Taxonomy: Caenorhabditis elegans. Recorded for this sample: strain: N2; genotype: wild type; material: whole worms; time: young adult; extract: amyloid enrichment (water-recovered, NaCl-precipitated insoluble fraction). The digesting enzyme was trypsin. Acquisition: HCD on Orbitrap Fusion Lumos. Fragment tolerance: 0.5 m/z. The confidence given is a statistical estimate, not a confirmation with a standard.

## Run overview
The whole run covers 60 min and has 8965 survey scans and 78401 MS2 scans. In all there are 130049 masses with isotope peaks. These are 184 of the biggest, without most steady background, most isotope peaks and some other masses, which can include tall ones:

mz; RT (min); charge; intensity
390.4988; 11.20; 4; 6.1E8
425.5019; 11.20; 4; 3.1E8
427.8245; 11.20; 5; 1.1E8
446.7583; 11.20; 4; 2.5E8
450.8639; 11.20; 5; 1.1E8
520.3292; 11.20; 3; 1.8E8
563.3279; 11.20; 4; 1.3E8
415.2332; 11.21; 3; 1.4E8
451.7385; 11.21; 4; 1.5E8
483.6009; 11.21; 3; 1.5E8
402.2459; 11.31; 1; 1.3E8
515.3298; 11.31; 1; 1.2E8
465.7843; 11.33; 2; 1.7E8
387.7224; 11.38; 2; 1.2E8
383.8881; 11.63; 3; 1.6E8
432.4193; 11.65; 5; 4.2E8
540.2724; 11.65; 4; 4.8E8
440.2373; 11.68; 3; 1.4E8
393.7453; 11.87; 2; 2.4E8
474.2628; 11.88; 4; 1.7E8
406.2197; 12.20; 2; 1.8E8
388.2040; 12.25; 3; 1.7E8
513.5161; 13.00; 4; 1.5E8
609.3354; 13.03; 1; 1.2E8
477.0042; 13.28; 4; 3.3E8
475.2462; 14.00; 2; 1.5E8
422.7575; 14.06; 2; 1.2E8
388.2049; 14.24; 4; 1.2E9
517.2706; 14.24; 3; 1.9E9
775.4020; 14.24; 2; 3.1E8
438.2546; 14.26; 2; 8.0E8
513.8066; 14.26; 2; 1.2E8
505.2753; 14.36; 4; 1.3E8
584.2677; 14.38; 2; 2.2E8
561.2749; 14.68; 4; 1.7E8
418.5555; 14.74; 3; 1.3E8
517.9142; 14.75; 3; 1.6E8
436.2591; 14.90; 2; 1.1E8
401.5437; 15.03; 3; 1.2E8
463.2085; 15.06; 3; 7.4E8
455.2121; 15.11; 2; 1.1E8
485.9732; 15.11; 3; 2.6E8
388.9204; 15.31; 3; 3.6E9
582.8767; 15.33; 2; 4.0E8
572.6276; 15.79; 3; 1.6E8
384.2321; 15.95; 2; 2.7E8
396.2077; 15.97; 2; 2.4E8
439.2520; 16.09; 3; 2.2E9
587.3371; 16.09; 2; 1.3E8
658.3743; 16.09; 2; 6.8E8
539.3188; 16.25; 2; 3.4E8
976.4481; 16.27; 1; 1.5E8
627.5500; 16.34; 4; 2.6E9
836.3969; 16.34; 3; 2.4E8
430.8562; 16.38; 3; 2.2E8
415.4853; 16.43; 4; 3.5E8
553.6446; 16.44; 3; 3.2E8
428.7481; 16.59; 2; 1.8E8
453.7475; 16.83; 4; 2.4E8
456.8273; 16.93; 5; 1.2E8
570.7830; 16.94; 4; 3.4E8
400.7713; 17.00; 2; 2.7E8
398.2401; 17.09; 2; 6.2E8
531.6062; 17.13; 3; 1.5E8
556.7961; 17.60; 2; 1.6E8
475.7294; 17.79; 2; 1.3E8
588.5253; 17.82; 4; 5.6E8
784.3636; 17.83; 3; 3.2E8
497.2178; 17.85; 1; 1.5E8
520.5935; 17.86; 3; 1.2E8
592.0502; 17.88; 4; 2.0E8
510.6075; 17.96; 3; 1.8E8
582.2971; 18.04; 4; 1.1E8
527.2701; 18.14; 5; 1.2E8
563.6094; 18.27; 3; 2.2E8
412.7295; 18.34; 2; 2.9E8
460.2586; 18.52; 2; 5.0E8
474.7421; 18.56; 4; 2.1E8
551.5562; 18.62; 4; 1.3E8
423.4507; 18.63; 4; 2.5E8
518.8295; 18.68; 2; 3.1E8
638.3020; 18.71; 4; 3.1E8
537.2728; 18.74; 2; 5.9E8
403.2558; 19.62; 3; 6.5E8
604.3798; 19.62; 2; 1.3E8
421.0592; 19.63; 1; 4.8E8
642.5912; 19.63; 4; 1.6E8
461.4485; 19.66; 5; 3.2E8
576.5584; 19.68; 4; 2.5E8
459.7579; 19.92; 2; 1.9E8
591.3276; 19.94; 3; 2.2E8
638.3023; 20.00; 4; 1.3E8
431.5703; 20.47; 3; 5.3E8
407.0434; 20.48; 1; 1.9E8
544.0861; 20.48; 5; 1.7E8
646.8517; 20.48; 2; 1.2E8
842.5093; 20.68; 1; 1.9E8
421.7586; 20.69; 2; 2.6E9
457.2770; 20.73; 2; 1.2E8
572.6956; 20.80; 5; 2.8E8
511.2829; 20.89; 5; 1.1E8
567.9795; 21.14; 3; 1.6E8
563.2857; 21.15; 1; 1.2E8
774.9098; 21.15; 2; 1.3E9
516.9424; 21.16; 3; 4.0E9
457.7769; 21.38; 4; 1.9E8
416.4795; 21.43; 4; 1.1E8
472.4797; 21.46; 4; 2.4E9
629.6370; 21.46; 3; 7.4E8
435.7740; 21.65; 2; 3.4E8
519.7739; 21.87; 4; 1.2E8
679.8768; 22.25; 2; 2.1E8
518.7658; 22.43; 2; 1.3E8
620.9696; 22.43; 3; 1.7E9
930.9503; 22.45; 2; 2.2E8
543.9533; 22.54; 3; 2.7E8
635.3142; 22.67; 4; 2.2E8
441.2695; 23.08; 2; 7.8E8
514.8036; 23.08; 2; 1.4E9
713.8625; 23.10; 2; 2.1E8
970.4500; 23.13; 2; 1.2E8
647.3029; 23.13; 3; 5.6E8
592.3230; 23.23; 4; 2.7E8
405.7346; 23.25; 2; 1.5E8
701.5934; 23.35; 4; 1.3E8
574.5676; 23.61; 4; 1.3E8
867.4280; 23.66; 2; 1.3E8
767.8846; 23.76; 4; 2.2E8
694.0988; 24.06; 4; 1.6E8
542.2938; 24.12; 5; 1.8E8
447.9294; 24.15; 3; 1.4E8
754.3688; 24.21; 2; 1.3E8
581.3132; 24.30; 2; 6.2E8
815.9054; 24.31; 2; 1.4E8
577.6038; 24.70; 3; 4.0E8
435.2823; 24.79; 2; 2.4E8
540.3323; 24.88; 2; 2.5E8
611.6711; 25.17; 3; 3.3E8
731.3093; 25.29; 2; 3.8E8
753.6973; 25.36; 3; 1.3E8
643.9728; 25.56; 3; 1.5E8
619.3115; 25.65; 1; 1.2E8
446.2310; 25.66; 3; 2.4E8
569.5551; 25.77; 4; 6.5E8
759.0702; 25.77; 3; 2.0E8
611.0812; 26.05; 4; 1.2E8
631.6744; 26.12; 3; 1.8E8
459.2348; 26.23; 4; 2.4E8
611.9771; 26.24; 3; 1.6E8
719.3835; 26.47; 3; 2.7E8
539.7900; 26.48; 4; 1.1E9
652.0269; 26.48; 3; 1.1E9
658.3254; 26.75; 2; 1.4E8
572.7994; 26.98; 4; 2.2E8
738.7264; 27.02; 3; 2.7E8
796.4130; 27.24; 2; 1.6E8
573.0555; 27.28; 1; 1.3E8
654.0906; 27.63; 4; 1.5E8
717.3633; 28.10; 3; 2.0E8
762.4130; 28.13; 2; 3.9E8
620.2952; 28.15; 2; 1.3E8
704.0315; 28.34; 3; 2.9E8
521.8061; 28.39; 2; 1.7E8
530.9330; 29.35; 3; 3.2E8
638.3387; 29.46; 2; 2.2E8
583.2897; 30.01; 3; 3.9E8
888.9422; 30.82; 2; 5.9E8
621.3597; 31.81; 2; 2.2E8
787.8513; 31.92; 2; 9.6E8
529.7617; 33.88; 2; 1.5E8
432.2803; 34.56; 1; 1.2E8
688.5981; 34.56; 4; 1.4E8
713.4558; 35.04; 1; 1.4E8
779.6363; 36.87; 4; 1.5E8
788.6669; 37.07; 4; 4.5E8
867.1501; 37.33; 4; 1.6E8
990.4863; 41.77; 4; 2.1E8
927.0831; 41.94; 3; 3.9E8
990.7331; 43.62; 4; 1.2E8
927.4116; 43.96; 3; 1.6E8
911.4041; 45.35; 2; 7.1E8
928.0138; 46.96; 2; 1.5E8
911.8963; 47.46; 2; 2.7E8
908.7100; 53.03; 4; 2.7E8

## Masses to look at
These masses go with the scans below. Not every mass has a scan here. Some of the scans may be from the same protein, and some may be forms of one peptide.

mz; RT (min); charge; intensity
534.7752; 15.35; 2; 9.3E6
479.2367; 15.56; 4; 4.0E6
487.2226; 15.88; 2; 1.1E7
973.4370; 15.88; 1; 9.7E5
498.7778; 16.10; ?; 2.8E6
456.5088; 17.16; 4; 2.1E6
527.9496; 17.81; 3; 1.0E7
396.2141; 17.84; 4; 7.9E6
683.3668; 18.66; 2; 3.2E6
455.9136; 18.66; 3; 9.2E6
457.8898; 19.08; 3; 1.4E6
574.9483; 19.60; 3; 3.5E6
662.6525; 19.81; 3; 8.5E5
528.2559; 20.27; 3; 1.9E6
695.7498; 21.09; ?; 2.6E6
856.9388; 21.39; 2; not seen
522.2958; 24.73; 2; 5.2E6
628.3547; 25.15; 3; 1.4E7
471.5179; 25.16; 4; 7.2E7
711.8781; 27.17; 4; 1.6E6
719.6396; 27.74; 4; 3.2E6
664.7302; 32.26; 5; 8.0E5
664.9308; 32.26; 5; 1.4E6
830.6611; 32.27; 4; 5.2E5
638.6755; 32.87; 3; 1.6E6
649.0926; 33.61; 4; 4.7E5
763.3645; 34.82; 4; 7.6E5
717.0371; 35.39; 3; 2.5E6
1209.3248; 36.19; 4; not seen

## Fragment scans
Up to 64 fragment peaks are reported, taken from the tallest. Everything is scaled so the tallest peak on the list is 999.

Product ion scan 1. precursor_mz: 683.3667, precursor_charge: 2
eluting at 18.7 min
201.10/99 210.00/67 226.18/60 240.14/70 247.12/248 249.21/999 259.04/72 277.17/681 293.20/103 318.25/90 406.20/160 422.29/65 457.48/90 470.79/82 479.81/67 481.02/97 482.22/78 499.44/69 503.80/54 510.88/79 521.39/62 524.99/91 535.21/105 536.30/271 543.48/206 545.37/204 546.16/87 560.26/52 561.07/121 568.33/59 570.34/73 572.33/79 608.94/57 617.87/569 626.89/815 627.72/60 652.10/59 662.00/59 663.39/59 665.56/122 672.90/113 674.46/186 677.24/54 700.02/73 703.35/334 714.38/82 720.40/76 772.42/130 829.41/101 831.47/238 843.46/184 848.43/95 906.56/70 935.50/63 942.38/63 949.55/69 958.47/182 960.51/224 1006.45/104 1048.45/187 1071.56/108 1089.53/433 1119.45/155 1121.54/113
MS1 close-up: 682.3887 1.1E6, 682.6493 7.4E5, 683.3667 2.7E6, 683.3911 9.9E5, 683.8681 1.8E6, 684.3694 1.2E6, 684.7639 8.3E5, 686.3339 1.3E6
Interpretation: LYEEKGKTVADL
Conf.: near certain, 99%
Protein: Mitochondrial cytochrome c oxidase subunit VIc/VIIs domain-containing protein (cox-6c, O76367)
Peak labels: 247.12 is y2; 249.21 is a2; 259.04 is b2-H2O; 277.17 is b2; 318.25 is y3; 406.20 is b3; 481.02 is y9 2+; 524.99 is b9 2+; 535.21 is b4; 536.30 is y10-H2O 2+; 545.37 is y10 2+; 560.26 is b10 2+; 617.87 is b11 2+ or y11-H2O 2+; 626.89 is y11 2+; 663.39 is b5; 674.46 is precursor-H2O 2+; 703.35 is y7; 720.40 is b6; 831.47 is y8; 848.43 is b7; 949.55 is b8; 960.51 is y9; 1048.45 is b9; 1071.56 is y10-H2O; 1089.53 is y10; 1119.45 is b10

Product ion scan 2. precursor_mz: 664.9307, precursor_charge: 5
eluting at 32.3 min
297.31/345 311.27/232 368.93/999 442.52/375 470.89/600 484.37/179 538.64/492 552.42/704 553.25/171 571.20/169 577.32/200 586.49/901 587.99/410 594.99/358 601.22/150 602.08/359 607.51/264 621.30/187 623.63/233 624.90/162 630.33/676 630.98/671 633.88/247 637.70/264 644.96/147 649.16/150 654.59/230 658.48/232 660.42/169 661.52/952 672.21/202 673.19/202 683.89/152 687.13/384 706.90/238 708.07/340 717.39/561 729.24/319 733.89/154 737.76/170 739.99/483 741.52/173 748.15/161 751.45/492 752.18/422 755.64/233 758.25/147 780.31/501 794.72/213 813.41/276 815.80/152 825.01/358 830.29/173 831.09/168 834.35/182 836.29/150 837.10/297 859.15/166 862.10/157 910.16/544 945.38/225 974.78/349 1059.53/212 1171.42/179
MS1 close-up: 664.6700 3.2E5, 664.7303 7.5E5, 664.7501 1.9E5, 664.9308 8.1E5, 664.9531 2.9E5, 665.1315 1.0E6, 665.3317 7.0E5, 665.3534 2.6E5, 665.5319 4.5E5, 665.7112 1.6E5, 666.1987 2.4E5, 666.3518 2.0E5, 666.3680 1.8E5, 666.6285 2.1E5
Interpretation: IRTIHDFGYVGLEFLHIHPEDTGTYTC(cam)K via the M+1 peak
Conf.: near certain, 99%
Protein: Kettin homolog (ketn-1, V6CLP5)
Peak labels: 311.27 is b5 2+; 368.93 is b6 2+; 442.52 is b7 2+; 470.89 is b8 2+; 484.37 is b4; 552.42 is b9 2+; 571.20 is y4; 586.49 is y10 2+; 587.99 is b15 3+; 602.08 is b10 2+; 621.30 is b5; 630.33 is b11 2+; 633.88 is b16 3+; 661.52 is precursor-H2O 5+; 672.21 is y5; 687.13 is b12 2+; 706.90 is y18 3+; 717.39 is b18 3+; 729.24 is y6; 739.99 is y19 3+; 751.45 is b13 2+; 813.41 is y7-NH3 or y21 3+; 825.01 is b14 2+; 830.29 is y7; 836.29 is y14 2+; 910.16 is y15 2+; 945.38 is y8; 974.78 is y16 2+; 1059.53 is y18 2+; 1171.42 is y10

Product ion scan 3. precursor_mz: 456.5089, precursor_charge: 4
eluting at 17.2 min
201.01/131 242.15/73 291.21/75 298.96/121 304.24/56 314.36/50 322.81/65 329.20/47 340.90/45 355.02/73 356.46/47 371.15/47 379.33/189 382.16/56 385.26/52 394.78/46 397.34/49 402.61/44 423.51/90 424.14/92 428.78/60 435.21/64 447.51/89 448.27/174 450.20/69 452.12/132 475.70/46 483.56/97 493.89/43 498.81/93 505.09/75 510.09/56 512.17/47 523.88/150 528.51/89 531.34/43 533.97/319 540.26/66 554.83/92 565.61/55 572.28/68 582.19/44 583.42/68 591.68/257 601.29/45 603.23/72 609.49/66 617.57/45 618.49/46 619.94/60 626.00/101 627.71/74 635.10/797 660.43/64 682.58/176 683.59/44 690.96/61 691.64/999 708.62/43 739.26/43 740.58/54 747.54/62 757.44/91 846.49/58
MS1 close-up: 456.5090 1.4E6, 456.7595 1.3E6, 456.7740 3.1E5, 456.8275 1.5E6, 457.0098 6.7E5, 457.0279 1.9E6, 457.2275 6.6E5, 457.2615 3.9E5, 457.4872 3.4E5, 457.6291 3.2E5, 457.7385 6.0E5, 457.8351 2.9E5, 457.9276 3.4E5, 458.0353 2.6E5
Interpretation: LKSILSDTAHPESLRR
Conf.: near certain, 99%
Protein: Kettin homolog (ketn-1, V6CLP5)
Peak labels: 242.15 is b2; 329.20 is b3; 379.33 is b7 2+ or y6 2+; 452.12 is precursor-H2O 4+; 483.56 is y8 2+; 531.34 is y4; 533.97 is y9 2+ or b10 2+; 591.68 is y10 2+; 626.00 is y11-H2O 2+; 635.10 is y11 2+; 660.43 is y5; 691.64 is y12 2+; 757.44 is y6 or b7

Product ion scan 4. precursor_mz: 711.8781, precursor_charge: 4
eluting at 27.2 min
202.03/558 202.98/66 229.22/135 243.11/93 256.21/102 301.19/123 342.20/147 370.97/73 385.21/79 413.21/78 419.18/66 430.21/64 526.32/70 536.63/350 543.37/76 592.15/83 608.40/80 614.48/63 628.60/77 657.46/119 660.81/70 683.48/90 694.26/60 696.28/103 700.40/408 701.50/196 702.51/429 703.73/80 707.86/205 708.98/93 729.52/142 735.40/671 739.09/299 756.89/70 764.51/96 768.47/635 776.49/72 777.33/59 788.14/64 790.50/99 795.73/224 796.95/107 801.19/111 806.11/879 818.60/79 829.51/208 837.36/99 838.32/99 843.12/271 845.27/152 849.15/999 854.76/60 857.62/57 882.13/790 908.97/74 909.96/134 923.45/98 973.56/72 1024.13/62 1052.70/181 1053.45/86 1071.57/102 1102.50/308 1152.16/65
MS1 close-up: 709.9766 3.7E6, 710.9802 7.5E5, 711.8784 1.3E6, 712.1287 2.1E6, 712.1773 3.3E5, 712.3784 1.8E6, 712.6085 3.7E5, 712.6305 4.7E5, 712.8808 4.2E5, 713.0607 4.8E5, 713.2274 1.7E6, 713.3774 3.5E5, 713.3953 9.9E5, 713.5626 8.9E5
Interpretation: SNVELVVGTEKVLYLEPHHPEGLER
Conf.: near certain, 99%
Protein: Kettin homolog (ketn-1, V6CLP5)
Peak labels: 202.03 is b2; 301.19 is b3; 413.21 is b4-NH3; 419.18 is y7 2+; 430.21 is b4; 526.32 is b5-NH3; 536.63 is y9 2+; 543.37 is b5; 628.60 is b12 2+; 657.46 is y11 2+; 683.48 is y6-NH3 or y17 3+; 700.40 is y6; 701.50 is y6 iso1; 702.51 is y18 3+; 735.40 is y19 3+; 739.09 is y12 2+; 768.47 is y20 3+; 795.73 is y13 2+; 806.11 is y21 3+; 837.36 is y7; 845.27 is y14 2+; 849.15 is y22 3+; 882.13 is y23 3+; 908.97 is y15 2+; 973.56 is y16 2+; 1024.13 is y17 2+; 1052.70 is y18 2+; 1071.57 is y9; 1102.50 is y19 2+

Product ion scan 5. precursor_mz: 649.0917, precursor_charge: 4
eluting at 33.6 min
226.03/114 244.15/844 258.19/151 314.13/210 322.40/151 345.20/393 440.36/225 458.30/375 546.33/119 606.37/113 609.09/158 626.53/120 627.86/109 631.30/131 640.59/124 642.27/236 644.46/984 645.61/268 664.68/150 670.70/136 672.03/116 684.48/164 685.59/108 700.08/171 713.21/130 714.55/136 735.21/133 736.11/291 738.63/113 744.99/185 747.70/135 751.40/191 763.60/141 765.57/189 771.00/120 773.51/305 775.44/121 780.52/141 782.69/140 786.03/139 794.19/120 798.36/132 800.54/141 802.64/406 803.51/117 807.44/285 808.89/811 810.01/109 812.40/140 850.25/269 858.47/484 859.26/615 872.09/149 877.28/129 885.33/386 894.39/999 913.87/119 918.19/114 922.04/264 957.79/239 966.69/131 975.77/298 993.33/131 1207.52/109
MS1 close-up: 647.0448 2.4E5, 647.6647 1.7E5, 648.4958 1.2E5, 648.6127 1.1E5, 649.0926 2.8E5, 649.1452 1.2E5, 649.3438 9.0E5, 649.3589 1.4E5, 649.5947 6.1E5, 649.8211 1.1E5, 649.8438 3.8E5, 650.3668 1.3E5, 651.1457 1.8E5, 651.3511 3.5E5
Interpretation: GLSMYKAGLINHTTLDAYWLTPK
Conf.: near certain, 99%
Protein: Uncharacterized protein (CELE_R13H4.2, A5Z2W3)
Peak labels: 244.15 is y2; 258.19 is b3; 345.20 is y3; 458.30 is y4; 644.46 is y5; 645.61 is y5 iso1; 751.40 is b7; 780.52 is y13 2+; 807.44 is y6; 808.89 is y21 3+; 858.47 is b16 2+; 894.39 is b17 2+; 922.04 is y16 2+; 957.79 is y17 2+; 966.69 is b18-H2O 2+; 975.77 is b18 2+; 1207.52 is y10

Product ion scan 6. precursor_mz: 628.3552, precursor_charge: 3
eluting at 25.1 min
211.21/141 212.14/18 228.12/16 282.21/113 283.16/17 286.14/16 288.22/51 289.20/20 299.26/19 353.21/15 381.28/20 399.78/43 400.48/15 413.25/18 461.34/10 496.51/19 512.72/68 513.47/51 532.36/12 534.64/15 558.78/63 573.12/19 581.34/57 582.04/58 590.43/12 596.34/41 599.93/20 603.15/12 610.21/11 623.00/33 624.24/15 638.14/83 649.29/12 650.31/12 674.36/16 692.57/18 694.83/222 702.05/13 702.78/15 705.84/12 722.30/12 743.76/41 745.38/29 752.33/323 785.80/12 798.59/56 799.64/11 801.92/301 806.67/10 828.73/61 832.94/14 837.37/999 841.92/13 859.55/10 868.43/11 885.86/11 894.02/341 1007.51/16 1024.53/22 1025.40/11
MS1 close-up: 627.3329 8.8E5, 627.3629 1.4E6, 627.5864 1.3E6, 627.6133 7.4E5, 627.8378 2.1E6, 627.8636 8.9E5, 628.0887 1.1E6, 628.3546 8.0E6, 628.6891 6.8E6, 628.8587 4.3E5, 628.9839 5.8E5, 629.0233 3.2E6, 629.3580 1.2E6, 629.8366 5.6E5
Interpretation: PLAVDLLHPEPQREIR
Conf.: near certain, 99%
Protein: Small ribosomal subunit protein eS27 (rps-27, Q9TXP0)
Peak labels: 211.21 is b2; 282.21 is b3; 288.22 is y2; 399.78 is y6 2+; 512.72 is y8 2+; 596.34 is y15 3+; 638.14 is y10 2+; 694.83 is y11 2+; 752.33 is y12 2+; 801.92 is y13 2+; 837.37 is y14 2+; 1024.53 is y8; 1025.40 is y8 iso1

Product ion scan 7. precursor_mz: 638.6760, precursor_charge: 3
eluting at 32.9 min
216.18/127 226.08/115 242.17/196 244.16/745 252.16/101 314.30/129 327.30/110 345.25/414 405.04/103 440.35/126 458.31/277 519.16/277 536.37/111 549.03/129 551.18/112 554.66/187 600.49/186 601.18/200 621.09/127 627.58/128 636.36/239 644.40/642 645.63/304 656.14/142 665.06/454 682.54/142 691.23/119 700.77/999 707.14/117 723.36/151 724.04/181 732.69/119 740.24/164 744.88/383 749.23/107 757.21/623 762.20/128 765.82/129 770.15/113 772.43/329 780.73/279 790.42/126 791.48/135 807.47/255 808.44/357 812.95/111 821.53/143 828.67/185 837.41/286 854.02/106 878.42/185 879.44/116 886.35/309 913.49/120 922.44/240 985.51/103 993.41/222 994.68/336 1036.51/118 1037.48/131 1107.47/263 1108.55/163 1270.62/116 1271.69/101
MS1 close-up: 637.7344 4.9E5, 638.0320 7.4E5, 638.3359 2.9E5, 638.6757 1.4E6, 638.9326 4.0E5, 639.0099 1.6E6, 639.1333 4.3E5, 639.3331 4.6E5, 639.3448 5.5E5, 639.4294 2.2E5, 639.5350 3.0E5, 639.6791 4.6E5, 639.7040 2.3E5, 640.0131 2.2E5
Compared with scan 5, the neutral mass is about 679.33 Da lighter. Shared peaks include that scan's y2, y3, y4, y5, y6 and y13 2+.
Interpretation: AGLINHTTLDAYWLTPK
Conf.: near certain, 99%
Protein: Uncharacterized protein (CELE_R13H4.2, A5Z2W3)
Peak labels: 242.17 is b3; 244.16 is y2; 327.30 is a4 or y3-H2O; 345.25 is y3; 405.04 is b8 2+; 458.31 is y4; 644.40 is y5; 723.36 is y12 2+; 780.73 is y13 2+; 790.42 is y6-NH3 or b8-H2O; 807.47 is y6; 808.44 is b8; 837.41 is y14 2+; 878.42 is y7; 879.44 is y7 iso1; 993.41 is y8; 1036.51 is b10; 1270.62 is b12; 1271.69 is b12 iso1

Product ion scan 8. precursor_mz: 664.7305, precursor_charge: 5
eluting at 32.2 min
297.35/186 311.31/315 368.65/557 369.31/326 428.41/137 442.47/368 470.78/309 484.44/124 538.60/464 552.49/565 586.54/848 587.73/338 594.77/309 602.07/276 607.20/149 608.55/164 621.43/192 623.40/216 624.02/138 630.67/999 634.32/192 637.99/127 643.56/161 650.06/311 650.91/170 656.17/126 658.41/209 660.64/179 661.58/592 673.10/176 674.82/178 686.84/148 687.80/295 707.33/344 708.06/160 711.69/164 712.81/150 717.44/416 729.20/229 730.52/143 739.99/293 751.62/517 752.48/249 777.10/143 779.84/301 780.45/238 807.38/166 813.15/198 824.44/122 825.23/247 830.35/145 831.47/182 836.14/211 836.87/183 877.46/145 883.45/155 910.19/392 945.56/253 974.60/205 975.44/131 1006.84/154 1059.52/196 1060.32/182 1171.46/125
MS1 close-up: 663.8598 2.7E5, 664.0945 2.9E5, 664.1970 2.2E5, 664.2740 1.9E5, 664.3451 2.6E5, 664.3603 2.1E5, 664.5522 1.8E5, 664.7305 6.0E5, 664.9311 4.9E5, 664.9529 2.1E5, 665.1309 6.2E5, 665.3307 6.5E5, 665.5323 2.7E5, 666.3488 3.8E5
Interpretation: IRTIHDFGYVGLEFLHIHPEDTGTYTC(cam)K
Conf.: near certain, 99%
Protein: Kettin homolog (ketn-1, V6CLP5)
Peak labels: 311.31 is b5 2+; 368.65 is b6 2+; 442.47 is b7 2+; 470.78 is b8 2+; 484.44 is b4; 552.49 is b9 2+; 586.54 is y10 2+; 602.07 is b10 2+; 607.20 is y15 3+; 621.43 is b5; 630.67 is b11 2+; 650.06 is y16 3+; 686.84 is b12 2+; 717.44 is b18 3+; 729.20 is y6; 739.99 is y19 3+; 751.62 is b13 2+; 779.84 is y13 2+; 825.23 is b14 2+; 830.35 is y7; 836.87 is y14 2+; 883.45 is b7; 910.19 is y15 2+; 945.56 is y8; 974.60 is y16 2+; 1006.84 is b17 2+; 1059.52 is y18 2+; 1171.46 is y10

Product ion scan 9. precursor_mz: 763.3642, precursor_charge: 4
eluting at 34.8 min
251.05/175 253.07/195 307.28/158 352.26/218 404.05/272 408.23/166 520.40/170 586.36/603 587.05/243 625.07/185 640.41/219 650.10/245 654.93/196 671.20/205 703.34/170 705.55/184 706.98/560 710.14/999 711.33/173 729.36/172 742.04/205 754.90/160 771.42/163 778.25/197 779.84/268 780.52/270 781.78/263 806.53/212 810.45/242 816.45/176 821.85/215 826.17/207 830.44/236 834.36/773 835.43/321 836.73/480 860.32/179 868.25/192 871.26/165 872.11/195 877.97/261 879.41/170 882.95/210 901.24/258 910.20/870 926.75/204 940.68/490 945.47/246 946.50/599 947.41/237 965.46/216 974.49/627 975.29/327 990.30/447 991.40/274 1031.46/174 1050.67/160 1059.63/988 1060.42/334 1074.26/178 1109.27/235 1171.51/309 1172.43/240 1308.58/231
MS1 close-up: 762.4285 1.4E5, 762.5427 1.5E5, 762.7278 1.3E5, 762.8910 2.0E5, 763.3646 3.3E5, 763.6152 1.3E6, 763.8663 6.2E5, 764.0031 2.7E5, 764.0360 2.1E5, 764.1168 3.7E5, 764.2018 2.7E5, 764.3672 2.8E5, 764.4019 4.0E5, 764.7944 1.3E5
Compared with scan 8, this peptide measures about 269.19 Da lighter. Shared peaks include scan 8's y8, y10, y13 2+, y14 2+, y15 2+, y16 2+, y16 3+ and y18 2+. Shifted by that mass, divided by the ion's charge: scan 8's b5 to 352.26 (b3 here), b17 2+ to 872.11 (b15 2+ here).
Interpretation: TIHDFGYVGLEFLHIHPEDTGTYTC(cam)K
Conf.: near certain, 99%
Protein: Kettin homolog (ketn-1, V6CLP5)
Peak labels: 307.28 is y2; 352.26 is b3; 408.23 is y3; 520.40 is y13 3+; 586.36 is y10 2+ or a5; 650.10 is y16 3+; 654.93 is y11 2+; 671.20 is b6; 706.98 is y18 3+; 729.36 is y6; 779.84 is y13 2+; 806.53 is b14-H2O 2+ or a7; 816.45 is b7-H2O; 830.44 is y7; 834.36 is b7; 835.43 is b7 iso1; 836.73 is y14 2+; 872.11 is b15 2+; 910.20 is y15 2+; 940.68 is b16 2+; 945.47 is y8; 946.50 is y24 3+; 974.49 is y16 2+; 990.30 is b9; 991.40 is b9 iso1; 1031.46 is y17 2+; 1050.67 is y18-H2O 2+; 1059.63 is y18 2+; 1074.26 is y9; 1109.27 is y19 2+; 1171.51 is y10; 1172.43 is y10 iso1; 1308.58 is y11

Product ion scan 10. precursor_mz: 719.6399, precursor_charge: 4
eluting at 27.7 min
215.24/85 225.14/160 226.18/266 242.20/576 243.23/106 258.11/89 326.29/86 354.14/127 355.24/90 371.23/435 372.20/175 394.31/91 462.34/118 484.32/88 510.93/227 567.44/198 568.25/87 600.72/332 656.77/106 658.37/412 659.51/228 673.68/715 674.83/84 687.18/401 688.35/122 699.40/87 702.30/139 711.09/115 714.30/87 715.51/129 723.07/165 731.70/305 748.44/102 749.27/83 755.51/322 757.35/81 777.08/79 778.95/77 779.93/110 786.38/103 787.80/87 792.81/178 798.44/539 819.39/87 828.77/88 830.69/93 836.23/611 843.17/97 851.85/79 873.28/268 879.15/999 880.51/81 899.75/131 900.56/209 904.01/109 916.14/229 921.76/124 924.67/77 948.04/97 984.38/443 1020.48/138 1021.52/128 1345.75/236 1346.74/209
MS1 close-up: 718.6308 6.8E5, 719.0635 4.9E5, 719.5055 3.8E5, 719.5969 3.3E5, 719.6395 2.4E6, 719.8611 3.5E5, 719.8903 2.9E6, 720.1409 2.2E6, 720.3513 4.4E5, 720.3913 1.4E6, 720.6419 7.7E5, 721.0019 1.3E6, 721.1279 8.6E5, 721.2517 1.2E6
Interpretation: IQEIEAPKPAPQEVPDLPHQPPAFVK
Conf.: near certain, 99%
Protein: Kettin homolog (ketn-1, V6CLP5)
Peak labels: 225.14 is b2-NH3; 242.20 is b2; 354.14 is b3-NH3; 371.23 is b3; 462.34 is y8 2+; 484.32 is b4; 510.93 is y9 2+; 567.44 is y10 2+; 600.72 is y16 3+; 658.37 is y6; 659.51 is y6 iso1; 673.68 is y12 2+; 699.40 is y19 3+; 715.51 is precursor-H2O 4+; 723.07 is y13 2+; 731.70 is y20 3+; 755.51 is y21 3+; 786.38 is y7; 787.80 is y14 2+; 798.44 is y22 3+; 828.77 is b23 3+; 836.23 is y23 3+; 851.85 is y15 2+; 879.15 is y24 3+; 921.76 is y25 3+; 984.38 is y18 2+; 1020.48 is y9; 1345.75 is y12; 1346.74 is y12 iso1

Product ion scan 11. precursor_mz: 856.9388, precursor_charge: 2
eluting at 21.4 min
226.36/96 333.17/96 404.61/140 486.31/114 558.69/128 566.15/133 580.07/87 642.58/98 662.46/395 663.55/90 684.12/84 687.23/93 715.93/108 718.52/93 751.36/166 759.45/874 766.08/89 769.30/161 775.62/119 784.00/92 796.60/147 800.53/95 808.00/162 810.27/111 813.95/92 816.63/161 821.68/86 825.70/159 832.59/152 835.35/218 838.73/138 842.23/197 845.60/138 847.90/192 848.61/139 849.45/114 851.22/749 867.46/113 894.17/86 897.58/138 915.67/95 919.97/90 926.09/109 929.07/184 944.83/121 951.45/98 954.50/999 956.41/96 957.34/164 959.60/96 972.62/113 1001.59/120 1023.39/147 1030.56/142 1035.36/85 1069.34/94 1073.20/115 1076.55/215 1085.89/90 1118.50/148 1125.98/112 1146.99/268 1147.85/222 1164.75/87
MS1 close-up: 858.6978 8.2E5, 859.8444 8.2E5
Interpretation: VTWTRN(deam)GQPLPEASR
Conf.: toss-up, 45%
Could also be: something else (toss-up, 55%)
Protein: Kettin homolog (ketn-1, V6CLP5), if the peptide is right
Peak labels: 333.17 is y3; 759.45 is b6; 769.30 is y7; 816.63 is b7; 847.90 is precursor-H2O 2+; 897.58 is y8; 954.50 is y9

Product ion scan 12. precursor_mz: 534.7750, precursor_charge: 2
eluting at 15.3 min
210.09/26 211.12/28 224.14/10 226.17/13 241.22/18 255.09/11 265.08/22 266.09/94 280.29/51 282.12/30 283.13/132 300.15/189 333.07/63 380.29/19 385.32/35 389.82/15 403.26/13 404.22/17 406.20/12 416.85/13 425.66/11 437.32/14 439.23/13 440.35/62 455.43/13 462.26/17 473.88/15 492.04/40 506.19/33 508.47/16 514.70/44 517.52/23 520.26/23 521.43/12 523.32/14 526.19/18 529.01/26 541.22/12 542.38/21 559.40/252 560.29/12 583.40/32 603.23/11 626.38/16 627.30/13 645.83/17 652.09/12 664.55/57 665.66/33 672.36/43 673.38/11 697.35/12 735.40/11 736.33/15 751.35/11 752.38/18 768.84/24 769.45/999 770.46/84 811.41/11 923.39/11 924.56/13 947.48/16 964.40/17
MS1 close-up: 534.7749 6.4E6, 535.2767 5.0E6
Interpretation: NGQPLPEASR
Conf.: near certain, 99%
Protein: Kettin homolog (ketn-1, V6CLP5)
Peak labels: 280.29 is y5 2+; 282.12 is b3-H2O; 283.13 is b3-NH3; 300.15 is b3; 333.07 is y3; 385.32 is y7 2+; 440.35 is y8-H2O 2+; 542.38 is y5-NH3; 559.40 is y5; 560.29 is y5 iso1; 672.36 is y6; 673.38 is y6 iso1; 769.45 is y7; 770.46 is y7 iso1

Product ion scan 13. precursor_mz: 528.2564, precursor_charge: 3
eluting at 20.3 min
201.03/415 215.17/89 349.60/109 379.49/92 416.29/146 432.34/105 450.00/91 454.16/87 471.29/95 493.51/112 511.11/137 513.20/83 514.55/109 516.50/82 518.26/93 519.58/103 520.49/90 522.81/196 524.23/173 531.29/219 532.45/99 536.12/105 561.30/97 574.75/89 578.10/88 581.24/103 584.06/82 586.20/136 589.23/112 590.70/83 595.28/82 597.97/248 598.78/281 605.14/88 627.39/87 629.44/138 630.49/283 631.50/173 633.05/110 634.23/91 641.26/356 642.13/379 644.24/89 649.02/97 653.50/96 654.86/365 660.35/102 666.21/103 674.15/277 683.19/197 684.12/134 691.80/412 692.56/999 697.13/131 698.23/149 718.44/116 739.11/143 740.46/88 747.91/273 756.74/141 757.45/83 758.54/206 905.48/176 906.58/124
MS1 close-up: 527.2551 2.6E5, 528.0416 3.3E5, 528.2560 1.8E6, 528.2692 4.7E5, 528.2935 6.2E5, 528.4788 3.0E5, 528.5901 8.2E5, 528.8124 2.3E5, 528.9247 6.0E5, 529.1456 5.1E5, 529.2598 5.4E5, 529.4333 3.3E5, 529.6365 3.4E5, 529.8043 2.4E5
Interpretation: AETSC(cam)EFQVDRLK
Conf.: near certain, 99%
Protein: Kettin homolog (ketn-1, V6CLP5)
Peak labels: 201.03 is b2; 416.29 is y3; 531.29 is y4; 532.45 is y4 iso1; 597.97 is y9 2+; 630.49 is y5; 641.26 is y10 2+; 691.80 is y11 2+; 905.48 is y7; 906.58 is y7 iso1

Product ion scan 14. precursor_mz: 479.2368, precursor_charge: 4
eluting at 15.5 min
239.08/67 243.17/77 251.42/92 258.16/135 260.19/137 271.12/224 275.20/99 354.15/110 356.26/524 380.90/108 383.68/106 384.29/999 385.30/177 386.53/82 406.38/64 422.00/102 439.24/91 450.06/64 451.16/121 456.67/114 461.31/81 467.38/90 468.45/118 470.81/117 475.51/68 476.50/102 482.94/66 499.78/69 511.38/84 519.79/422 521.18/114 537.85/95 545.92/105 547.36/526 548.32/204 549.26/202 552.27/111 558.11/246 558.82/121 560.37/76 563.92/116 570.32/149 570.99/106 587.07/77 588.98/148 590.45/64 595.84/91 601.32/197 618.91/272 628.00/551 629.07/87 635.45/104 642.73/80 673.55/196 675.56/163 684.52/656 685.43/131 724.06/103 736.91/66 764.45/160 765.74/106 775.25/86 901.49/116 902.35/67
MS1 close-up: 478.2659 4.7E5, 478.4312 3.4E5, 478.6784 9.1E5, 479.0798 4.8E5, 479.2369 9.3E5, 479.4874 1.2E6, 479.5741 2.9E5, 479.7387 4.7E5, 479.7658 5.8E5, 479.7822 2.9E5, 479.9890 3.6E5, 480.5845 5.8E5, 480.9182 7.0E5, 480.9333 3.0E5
Interpretation: RNIYLDTHHESSWQK
Conf.: near certain, 99%
Protein: Kettin homolog (ketn-1, V6CLP5)
Peak labels: 243.17 is a2; 258.16 is y2-NH3; 271.12 is b2; 275.20 is y2; 356.26 is a3; 384.29 is b3; 385.30 is b3 iso1; 461.31 is y3; 519.79 is y8 2+; 547.36 is b4; 548.32 is y4; 570.32 is y9 2+; 628.00 is y10 2+; 635.45 is y5; 684.52 is y11 2+; 764.45 is y6; 901.49 is y7; 902.35 is y7 iso1

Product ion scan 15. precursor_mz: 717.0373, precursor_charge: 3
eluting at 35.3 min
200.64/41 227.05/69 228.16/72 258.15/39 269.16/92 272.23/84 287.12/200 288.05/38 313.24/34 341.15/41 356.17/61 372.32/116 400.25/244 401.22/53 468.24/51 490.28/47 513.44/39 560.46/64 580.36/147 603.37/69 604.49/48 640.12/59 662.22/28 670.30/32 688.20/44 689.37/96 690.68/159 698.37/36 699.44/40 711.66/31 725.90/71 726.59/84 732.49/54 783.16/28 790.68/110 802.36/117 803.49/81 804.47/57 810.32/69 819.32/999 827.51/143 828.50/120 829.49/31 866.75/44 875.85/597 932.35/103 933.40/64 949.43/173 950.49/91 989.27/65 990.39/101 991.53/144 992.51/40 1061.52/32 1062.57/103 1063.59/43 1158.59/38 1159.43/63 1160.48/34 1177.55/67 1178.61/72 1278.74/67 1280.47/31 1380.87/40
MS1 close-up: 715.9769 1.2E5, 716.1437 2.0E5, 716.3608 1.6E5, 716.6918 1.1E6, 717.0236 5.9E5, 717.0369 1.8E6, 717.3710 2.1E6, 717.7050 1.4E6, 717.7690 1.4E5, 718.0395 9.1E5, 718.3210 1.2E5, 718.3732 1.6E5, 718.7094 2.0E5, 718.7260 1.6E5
Interpretation: ATNLIGEATTDIFLEC(cam)KPR
Conf.: near certain, 99%
Protein: Kettin homolog (ketn-1, V6CLP5)
Peak labels: 269.16 is b3-H2O; 272.23 is y2; 287.12 is b3; 400.25 is y3 or b4; 580.36 is y9-H2O 2+; 689.37 is y5; 690.68 is y11 2+; 699.44 is b7; 725.90 is y12 2+; 790.68 is y13 2+; 802.36 is y6; 819.32 is y14 2+; 875.85 is y15 2+ or b16 2+; 932.35 is y16 2+ or y7-NH3; 949.43 is y7; 950.49 is y7 iso1; 1062.57 is y8; 1063.59 is y8 iso1; 1177.55 is y9; 1278.74 is y10

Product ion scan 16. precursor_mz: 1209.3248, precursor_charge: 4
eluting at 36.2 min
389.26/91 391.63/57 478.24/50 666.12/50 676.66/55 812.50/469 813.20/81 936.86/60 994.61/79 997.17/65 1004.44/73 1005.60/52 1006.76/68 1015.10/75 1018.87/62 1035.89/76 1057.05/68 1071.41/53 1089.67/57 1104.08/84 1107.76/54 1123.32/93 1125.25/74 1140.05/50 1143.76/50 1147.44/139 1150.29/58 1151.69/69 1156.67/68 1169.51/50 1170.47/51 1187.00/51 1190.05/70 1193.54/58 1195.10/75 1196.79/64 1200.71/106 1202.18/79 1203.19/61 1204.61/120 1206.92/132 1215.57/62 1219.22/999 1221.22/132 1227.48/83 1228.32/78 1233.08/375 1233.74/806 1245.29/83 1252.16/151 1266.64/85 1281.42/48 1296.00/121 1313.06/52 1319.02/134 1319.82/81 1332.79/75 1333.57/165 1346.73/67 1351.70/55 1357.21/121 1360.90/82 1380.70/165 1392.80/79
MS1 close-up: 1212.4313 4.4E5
Interpretation: no reliable match

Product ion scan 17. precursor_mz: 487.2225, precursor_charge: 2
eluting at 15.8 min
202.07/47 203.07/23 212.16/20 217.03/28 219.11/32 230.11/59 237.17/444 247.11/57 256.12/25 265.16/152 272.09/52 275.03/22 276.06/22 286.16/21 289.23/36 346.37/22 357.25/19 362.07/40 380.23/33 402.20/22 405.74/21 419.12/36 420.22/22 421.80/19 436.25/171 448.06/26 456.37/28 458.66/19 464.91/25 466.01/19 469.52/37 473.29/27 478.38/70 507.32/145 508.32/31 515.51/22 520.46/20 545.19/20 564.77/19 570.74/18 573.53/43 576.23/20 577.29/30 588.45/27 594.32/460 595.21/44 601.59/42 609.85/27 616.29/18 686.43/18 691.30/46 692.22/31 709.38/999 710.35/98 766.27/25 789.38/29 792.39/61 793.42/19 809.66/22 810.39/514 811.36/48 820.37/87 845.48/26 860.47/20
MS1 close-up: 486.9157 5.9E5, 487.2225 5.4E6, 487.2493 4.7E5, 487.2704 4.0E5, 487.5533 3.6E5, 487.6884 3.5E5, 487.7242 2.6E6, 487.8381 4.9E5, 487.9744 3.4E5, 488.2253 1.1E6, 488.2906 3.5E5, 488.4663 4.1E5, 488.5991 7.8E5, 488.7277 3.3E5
Interpretation: YTDSAFNR
Conf.: near certain, 99%
Protein: Uncharacterized protein (CELE_R13H4.2, A5Z2W3)
Peak labels: 237.17 is a2; 247.11 is b2-H2O; 265.16 is b2; 289.23 is y2; 380.23 is b3; 405.74 is y7 2+; 436.25 is y3; 507.32 is y4; 508.32 is y4 iso1; 577.29 is y5-NH3; 594.32 is y5; 595.21 is y5 iso1; 691.30 is y6-H2O; 709.38 is y6; 710.35 is y6 iso1; 792.39 is y7-H2O; 810.39 is y7; 811.36 is y7 iso1

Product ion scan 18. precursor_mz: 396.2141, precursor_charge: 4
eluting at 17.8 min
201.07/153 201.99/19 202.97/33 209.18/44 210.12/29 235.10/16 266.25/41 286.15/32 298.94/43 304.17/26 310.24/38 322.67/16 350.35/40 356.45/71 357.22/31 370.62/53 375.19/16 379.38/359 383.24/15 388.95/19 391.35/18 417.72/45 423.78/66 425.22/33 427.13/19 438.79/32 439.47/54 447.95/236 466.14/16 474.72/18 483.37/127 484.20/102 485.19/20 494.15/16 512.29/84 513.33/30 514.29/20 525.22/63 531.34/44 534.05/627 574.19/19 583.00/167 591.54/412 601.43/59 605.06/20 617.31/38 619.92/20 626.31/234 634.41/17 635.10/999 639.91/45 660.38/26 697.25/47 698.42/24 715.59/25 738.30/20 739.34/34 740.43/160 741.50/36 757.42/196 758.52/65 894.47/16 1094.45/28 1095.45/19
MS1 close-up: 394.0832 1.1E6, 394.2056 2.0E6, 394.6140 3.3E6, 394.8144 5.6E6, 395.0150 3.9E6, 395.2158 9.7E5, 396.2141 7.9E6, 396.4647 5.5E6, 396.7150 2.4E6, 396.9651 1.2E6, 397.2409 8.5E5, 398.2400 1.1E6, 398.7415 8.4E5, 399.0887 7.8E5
Compared with scan 3, this peptide measures about 241.18 Da lighter. Recurring here: that scan's y4, y5, y8 2+, y10 2+ and y11 2+.
Interpretation: SILSDTAHPESLRR
Conf.: near certain, 99%
Protein: Kettin homolog (ketn-1, V6CLP5)
Peak labels: 201.07 is b2; 266.25 is y4 2+; 286.15 is a3; 379.38 is y6 2+; 447.95 is y7 2+; 483.37 is y8 2+; 531.34 is y4; 534.05 is y9 2+; 591.54 is y10 2+; 617.31 is b6; 635.10 is y11 2+; 660.38 is y5; 740.43 is y6-NH3; 741.50 is y6-NH3 iso1; 757.42 is y6; 758.52 is y6 iso1; 894.47 is y7

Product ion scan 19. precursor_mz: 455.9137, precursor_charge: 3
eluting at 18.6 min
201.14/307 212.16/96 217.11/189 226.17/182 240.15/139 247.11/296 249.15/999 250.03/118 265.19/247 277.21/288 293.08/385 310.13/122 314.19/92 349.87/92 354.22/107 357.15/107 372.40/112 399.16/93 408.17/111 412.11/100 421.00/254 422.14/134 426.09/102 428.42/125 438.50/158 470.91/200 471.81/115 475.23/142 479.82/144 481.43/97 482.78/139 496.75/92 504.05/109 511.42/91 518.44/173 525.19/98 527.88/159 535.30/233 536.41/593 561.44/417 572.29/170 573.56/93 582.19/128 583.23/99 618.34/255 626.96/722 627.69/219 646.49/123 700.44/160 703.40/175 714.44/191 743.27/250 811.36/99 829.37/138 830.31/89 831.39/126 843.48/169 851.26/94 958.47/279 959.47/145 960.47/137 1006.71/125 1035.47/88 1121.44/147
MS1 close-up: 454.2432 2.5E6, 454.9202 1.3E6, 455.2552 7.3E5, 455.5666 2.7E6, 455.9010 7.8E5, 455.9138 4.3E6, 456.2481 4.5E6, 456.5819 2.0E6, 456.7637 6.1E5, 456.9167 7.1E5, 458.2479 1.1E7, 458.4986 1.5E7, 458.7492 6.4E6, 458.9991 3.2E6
Same neutral mass as scan 1, at another charge and at about the same time. Recurring here: scan 1's b2, b4, y2, y7 and y11 2+.
Interpretation: LYEEKGKTVADL
Conf.: near certain, 99%
Protein: Mitochondrial cytochrome c oxidase subunit VIc/VIIs domain-containing protein (cox-6c, O76367)
Peak labels: 247.11 is y2; 249.15 is a2; 277.21 is b2; 475.23 is b8 2+; 518.44 is y5; 535.30 is b4; 536.41 is y10-H2O 2+; 626.96 is y11 2+; 646.49 is y6; 703.40 is y7

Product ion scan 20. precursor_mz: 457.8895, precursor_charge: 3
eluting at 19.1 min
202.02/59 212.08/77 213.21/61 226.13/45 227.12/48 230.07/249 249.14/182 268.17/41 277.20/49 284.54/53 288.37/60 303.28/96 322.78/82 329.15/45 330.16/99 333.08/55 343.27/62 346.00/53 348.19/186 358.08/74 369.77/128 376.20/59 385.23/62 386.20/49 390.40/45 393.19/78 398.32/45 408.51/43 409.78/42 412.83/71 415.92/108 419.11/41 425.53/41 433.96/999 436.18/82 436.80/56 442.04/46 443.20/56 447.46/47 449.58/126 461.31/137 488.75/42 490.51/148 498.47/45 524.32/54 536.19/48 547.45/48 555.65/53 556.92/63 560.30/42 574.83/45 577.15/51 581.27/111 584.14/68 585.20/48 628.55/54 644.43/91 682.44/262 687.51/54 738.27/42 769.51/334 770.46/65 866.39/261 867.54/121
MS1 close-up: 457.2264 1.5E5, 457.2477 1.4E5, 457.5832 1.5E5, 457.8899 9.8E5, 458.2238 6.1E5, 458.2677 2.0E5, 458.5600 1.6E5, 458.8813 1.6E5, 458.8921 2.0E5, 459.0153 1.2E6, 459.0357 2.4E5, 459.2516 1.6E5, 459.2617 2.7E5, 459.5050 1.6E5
Interpretation: DNYLPSTYDRK
Conf.: near certain, 99%
Protein: Uncharacterized protein (CELE_R13H4.2, A5Z2W3)
Peak labels: 212.08 is b2-H2O; 230.07 is b2; 303.28 is y2; 385.23 is y6 2+; 393.19 is b3; 433.96 is y7 2+; 490.51 is y8 2+; 581.27 is y4; 682.44 is y5; 769.51 is y6; 770.46 is y6 iso1; 866.39 is y7; 867.54 is y7 iso1

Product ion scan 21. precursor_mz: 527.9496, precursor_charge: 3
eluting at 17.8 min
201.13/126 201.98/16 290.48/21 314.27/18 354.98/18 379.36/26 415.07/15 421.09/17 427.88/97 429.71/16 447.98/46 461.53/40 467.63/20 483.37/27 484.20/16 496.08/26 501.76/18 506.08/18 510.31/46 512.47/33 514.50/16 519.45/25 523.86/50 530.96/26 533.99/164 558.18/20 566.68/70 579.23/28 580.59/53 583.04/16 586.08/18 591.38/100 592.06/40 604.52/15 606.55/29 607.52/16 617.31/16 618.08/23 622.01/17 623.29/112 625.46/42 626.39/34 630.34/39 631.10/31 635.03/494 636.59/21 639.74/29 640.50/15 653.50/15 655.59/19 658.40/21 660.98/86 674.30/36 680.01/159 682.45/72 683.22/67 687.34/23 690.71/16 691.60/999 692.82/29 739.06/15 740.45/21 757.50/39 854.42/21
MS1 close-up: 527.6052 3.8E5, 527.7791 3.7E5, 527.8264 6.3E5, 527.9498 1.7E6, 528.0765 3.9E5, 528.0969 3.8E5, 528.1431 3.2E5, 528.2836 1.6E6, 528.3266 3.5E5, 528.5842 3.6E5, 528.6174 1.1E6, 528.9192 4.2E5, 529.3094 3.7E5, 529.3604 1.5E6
Same neutral mass as scan 18, in a different charge state and at about the same time. Shared peaks include scan 18's b2, y6, y7 2+, y8 2+, y9 2+, y10 2+ and y11 2+.
Interpretation: SILSDTAHPESLRR
Conf.: near certain, 99%
Protein: Kettin homolog (ketn-1, V6CLP5)
Peak labels: 201.13 is b2; 447.98 is y7 2+; 483.37 is y8 2+; 533.99 is y9 2+; 591.38 is y10 2+; 635.03 is y11 2+; 691.60 is y12 2+; 740.45 is y6-NH3; 757.50 is y6

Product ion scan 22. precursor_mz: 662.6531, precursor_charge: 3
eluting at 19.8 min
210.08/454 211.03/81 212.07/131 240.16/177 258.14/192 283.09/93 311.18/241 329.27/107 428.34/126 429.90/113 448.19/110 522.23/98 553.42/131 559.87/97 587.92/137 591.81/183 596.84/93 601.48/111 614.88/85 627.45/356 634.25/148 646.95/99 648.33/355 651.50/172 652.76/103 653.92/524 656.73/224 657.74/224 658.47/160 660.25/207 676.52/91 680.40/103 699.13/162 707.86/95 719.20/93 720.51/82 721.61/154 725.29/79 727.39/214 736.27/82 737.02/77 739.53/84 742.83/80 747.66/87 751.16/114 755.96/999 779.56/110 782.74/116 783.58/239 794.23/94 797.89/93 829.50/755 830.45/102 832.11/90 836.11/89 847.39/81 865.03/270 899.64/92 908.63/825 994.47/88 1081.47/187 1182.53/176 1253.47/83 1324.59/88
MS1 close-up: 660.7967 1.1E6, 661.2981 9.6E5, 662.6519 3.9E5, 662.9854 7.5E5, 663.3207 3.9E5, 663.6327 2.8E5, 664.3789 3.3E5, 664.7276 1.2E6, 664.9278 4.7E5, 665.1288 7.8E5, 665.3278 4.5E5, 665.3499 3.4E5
Interpretation: AVSAFGEAATSC(cam)TVKC(cam)AAGK
Conf.: near certain, 99%
Protein: Kettin homolog (ketn-1, V6CLP5)
Peak labels: 240.16 is b3-H2O; 258.14 is b3; 311.18 is b4-H2O; 448.19 is a5; 553.42 is y16 3+; 591.81 is y11 2+; 627.45 is y12 2+ or b13 2+; 634.25 is y6; 653.92 is y13-H2O 2+; 656.73 is precursor-H2O 3+; 727.39 is y14 2+; 755.96 is y15 2+; 829.50 is y16 2+; 847.39 is b17-H2O 2+; 865.03 is y17 2+; 908.63 is y18 2+; 994.47 is y9; 1081.47 is y10; 1182.53 is y11; 1253.47 is b13 or y12; 1324.59 is y13

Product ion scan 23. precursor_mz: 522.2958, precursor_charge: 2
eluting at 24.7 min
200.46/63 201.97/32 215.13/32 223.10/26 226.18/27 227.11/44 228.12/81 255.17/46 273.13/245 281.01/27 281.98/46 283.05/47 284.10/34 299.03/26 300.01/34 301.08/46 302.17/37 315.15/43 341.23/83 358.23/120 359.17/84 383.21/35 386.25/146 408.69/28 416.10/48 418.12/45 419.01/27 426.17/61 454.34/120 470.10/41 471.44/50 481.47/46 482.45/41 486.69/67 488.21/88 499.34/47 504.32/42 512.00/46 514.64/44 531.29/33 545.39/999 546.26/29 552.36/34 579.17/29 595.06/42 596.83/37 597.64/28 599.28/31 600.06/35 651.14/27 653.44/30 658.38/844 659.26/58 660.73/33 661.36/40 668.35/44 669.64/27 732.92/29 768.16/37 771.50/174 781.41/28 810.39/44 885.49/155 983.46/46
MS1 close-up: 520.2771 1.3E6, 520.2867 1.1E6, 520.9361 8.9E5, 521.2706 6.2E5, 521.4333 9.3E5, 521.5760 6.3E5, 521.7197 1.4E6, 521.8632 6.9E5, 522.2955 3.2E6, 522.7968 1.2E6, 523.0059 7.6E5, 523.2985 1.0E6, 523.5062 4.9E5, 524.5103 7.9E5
Interpretation: ASNLLGEAIR
Conf.: near certain, 99%
Protein: Kettin homolog (ketn-1, V6CLP5)
Peak labels: 255.17 is b3-H2O; 273.13 is b3; 341.23 is y3-H2O; 358.23 is a4; 386.25 is b4; 488.21 is y4; 499.34 is b5; 545.39 is y5; 546.26 is y5 iso1; 658.38 is y6; 659.26 is y6 iso1; 668.35 is b7-NH3; 771.50 is y7; 885.49 is y8

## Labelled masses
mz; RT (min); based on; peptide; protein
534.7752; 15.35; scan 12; NGQPLPEASR; ketn-1
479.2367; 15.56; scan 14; RNIYLDTHHESSWQK; ketn-1
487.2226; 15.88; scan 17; YTDSAFNR; Uncharacterized protein (A5Z2W3)
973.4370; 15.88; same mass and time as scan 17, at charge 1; YTDSAFNR; Uncharacterized protein (A5Z2W3)
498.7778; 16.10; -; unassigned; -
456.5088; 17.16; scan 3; LKSILSDTAHPESLRR; ketn-1
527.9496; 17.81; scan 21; SILSDTAHPESLRR; ketn-1
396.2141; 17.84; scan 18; SILSDTAHPESLRR; ketn-1
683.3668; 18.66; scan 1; LYEEKGKTVADL; cox-6c
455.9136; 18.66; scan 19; LYEEKGKTVADL; cox-6c
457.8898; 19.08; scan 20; DNYLPSTYDRK; Uncharacterized protein (A5Z2W3)
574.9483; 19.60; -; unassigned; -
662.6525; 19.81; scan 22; AVSAFGEAATSC(cam)TVKC(cam)AAGK; ketn-1
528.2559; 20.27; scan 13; AETSC(cam)EFQVDRLK; ketn-1
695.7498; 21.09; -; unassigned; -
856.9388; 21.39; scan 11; VTWTRN(deam)GQPLPEASR (only a guess); ketn-1, if the peptide is right
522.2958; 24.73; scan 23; ASNLLGEAIR; ketn-1
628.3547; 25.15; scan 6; PLAVDLLHPEPQREIR; rps-27
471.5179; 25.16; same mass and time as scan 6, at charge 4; PLAVDLLHPEPQREIR; rps-27
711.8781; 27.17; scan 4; SNVELVVGTEKVLYLEPHHPEGLER; ketn-1
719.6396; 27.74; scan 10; IQEIEAPKPAPQEVPDLPHQPPAFVK; ketn-1
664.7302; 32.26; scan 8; IRTIHDFGYVGLEFLHIHPEDTGTYTC(cam)K; ketn-1
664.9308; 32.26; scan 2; IRTIHDFGYVGLEFLHIHPEDTGTYTC(cam)K via the M+1 peak; ketn-1
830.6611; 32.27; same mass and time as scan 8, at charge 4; IRTIHDFGYVGLEFLHIHPEDTGTYTC(cam)K; ketn-1
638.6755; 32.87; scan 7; AGLINHTTLDAYWLTPK; Uncharacterized protein (A5Z2W3)
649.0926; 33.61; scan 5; GLSMYKAGLINHTTLDAYWLTPK; Uncharacterized protein (A5Z2W3)
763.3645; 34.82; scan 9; TIHDFGYVGLEFLHIHPEDTGTYTC(cam)K; ketn-1
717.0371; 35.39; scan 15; ATNLIGEATTDIFLEC(cam)KPR; ketn-1
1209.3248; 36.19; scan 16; unassigned; -

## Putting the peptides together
- Scans 2, 3, 4, 8, 9, 10, 12, 13, 14, 15, 18, 21, 22 and 23: 12 peptides of Kettin homolog (ketn-1, V6CLP5). These scans cover residues 1414-1438, 1538-1547, 1707-1732, 1945-1971, 2043-2104, 2165-2174 and 2203-2222 of its 4963 residues. Scan 11 may belong here too.
- Scans 5, 7, 17 and 20: 4 peptides of Uncharacterized protein (CELE_R13H4.2, A5Z2W3). These scans cover residues 135-142, 166-188 and 206-216 of its 225 residues.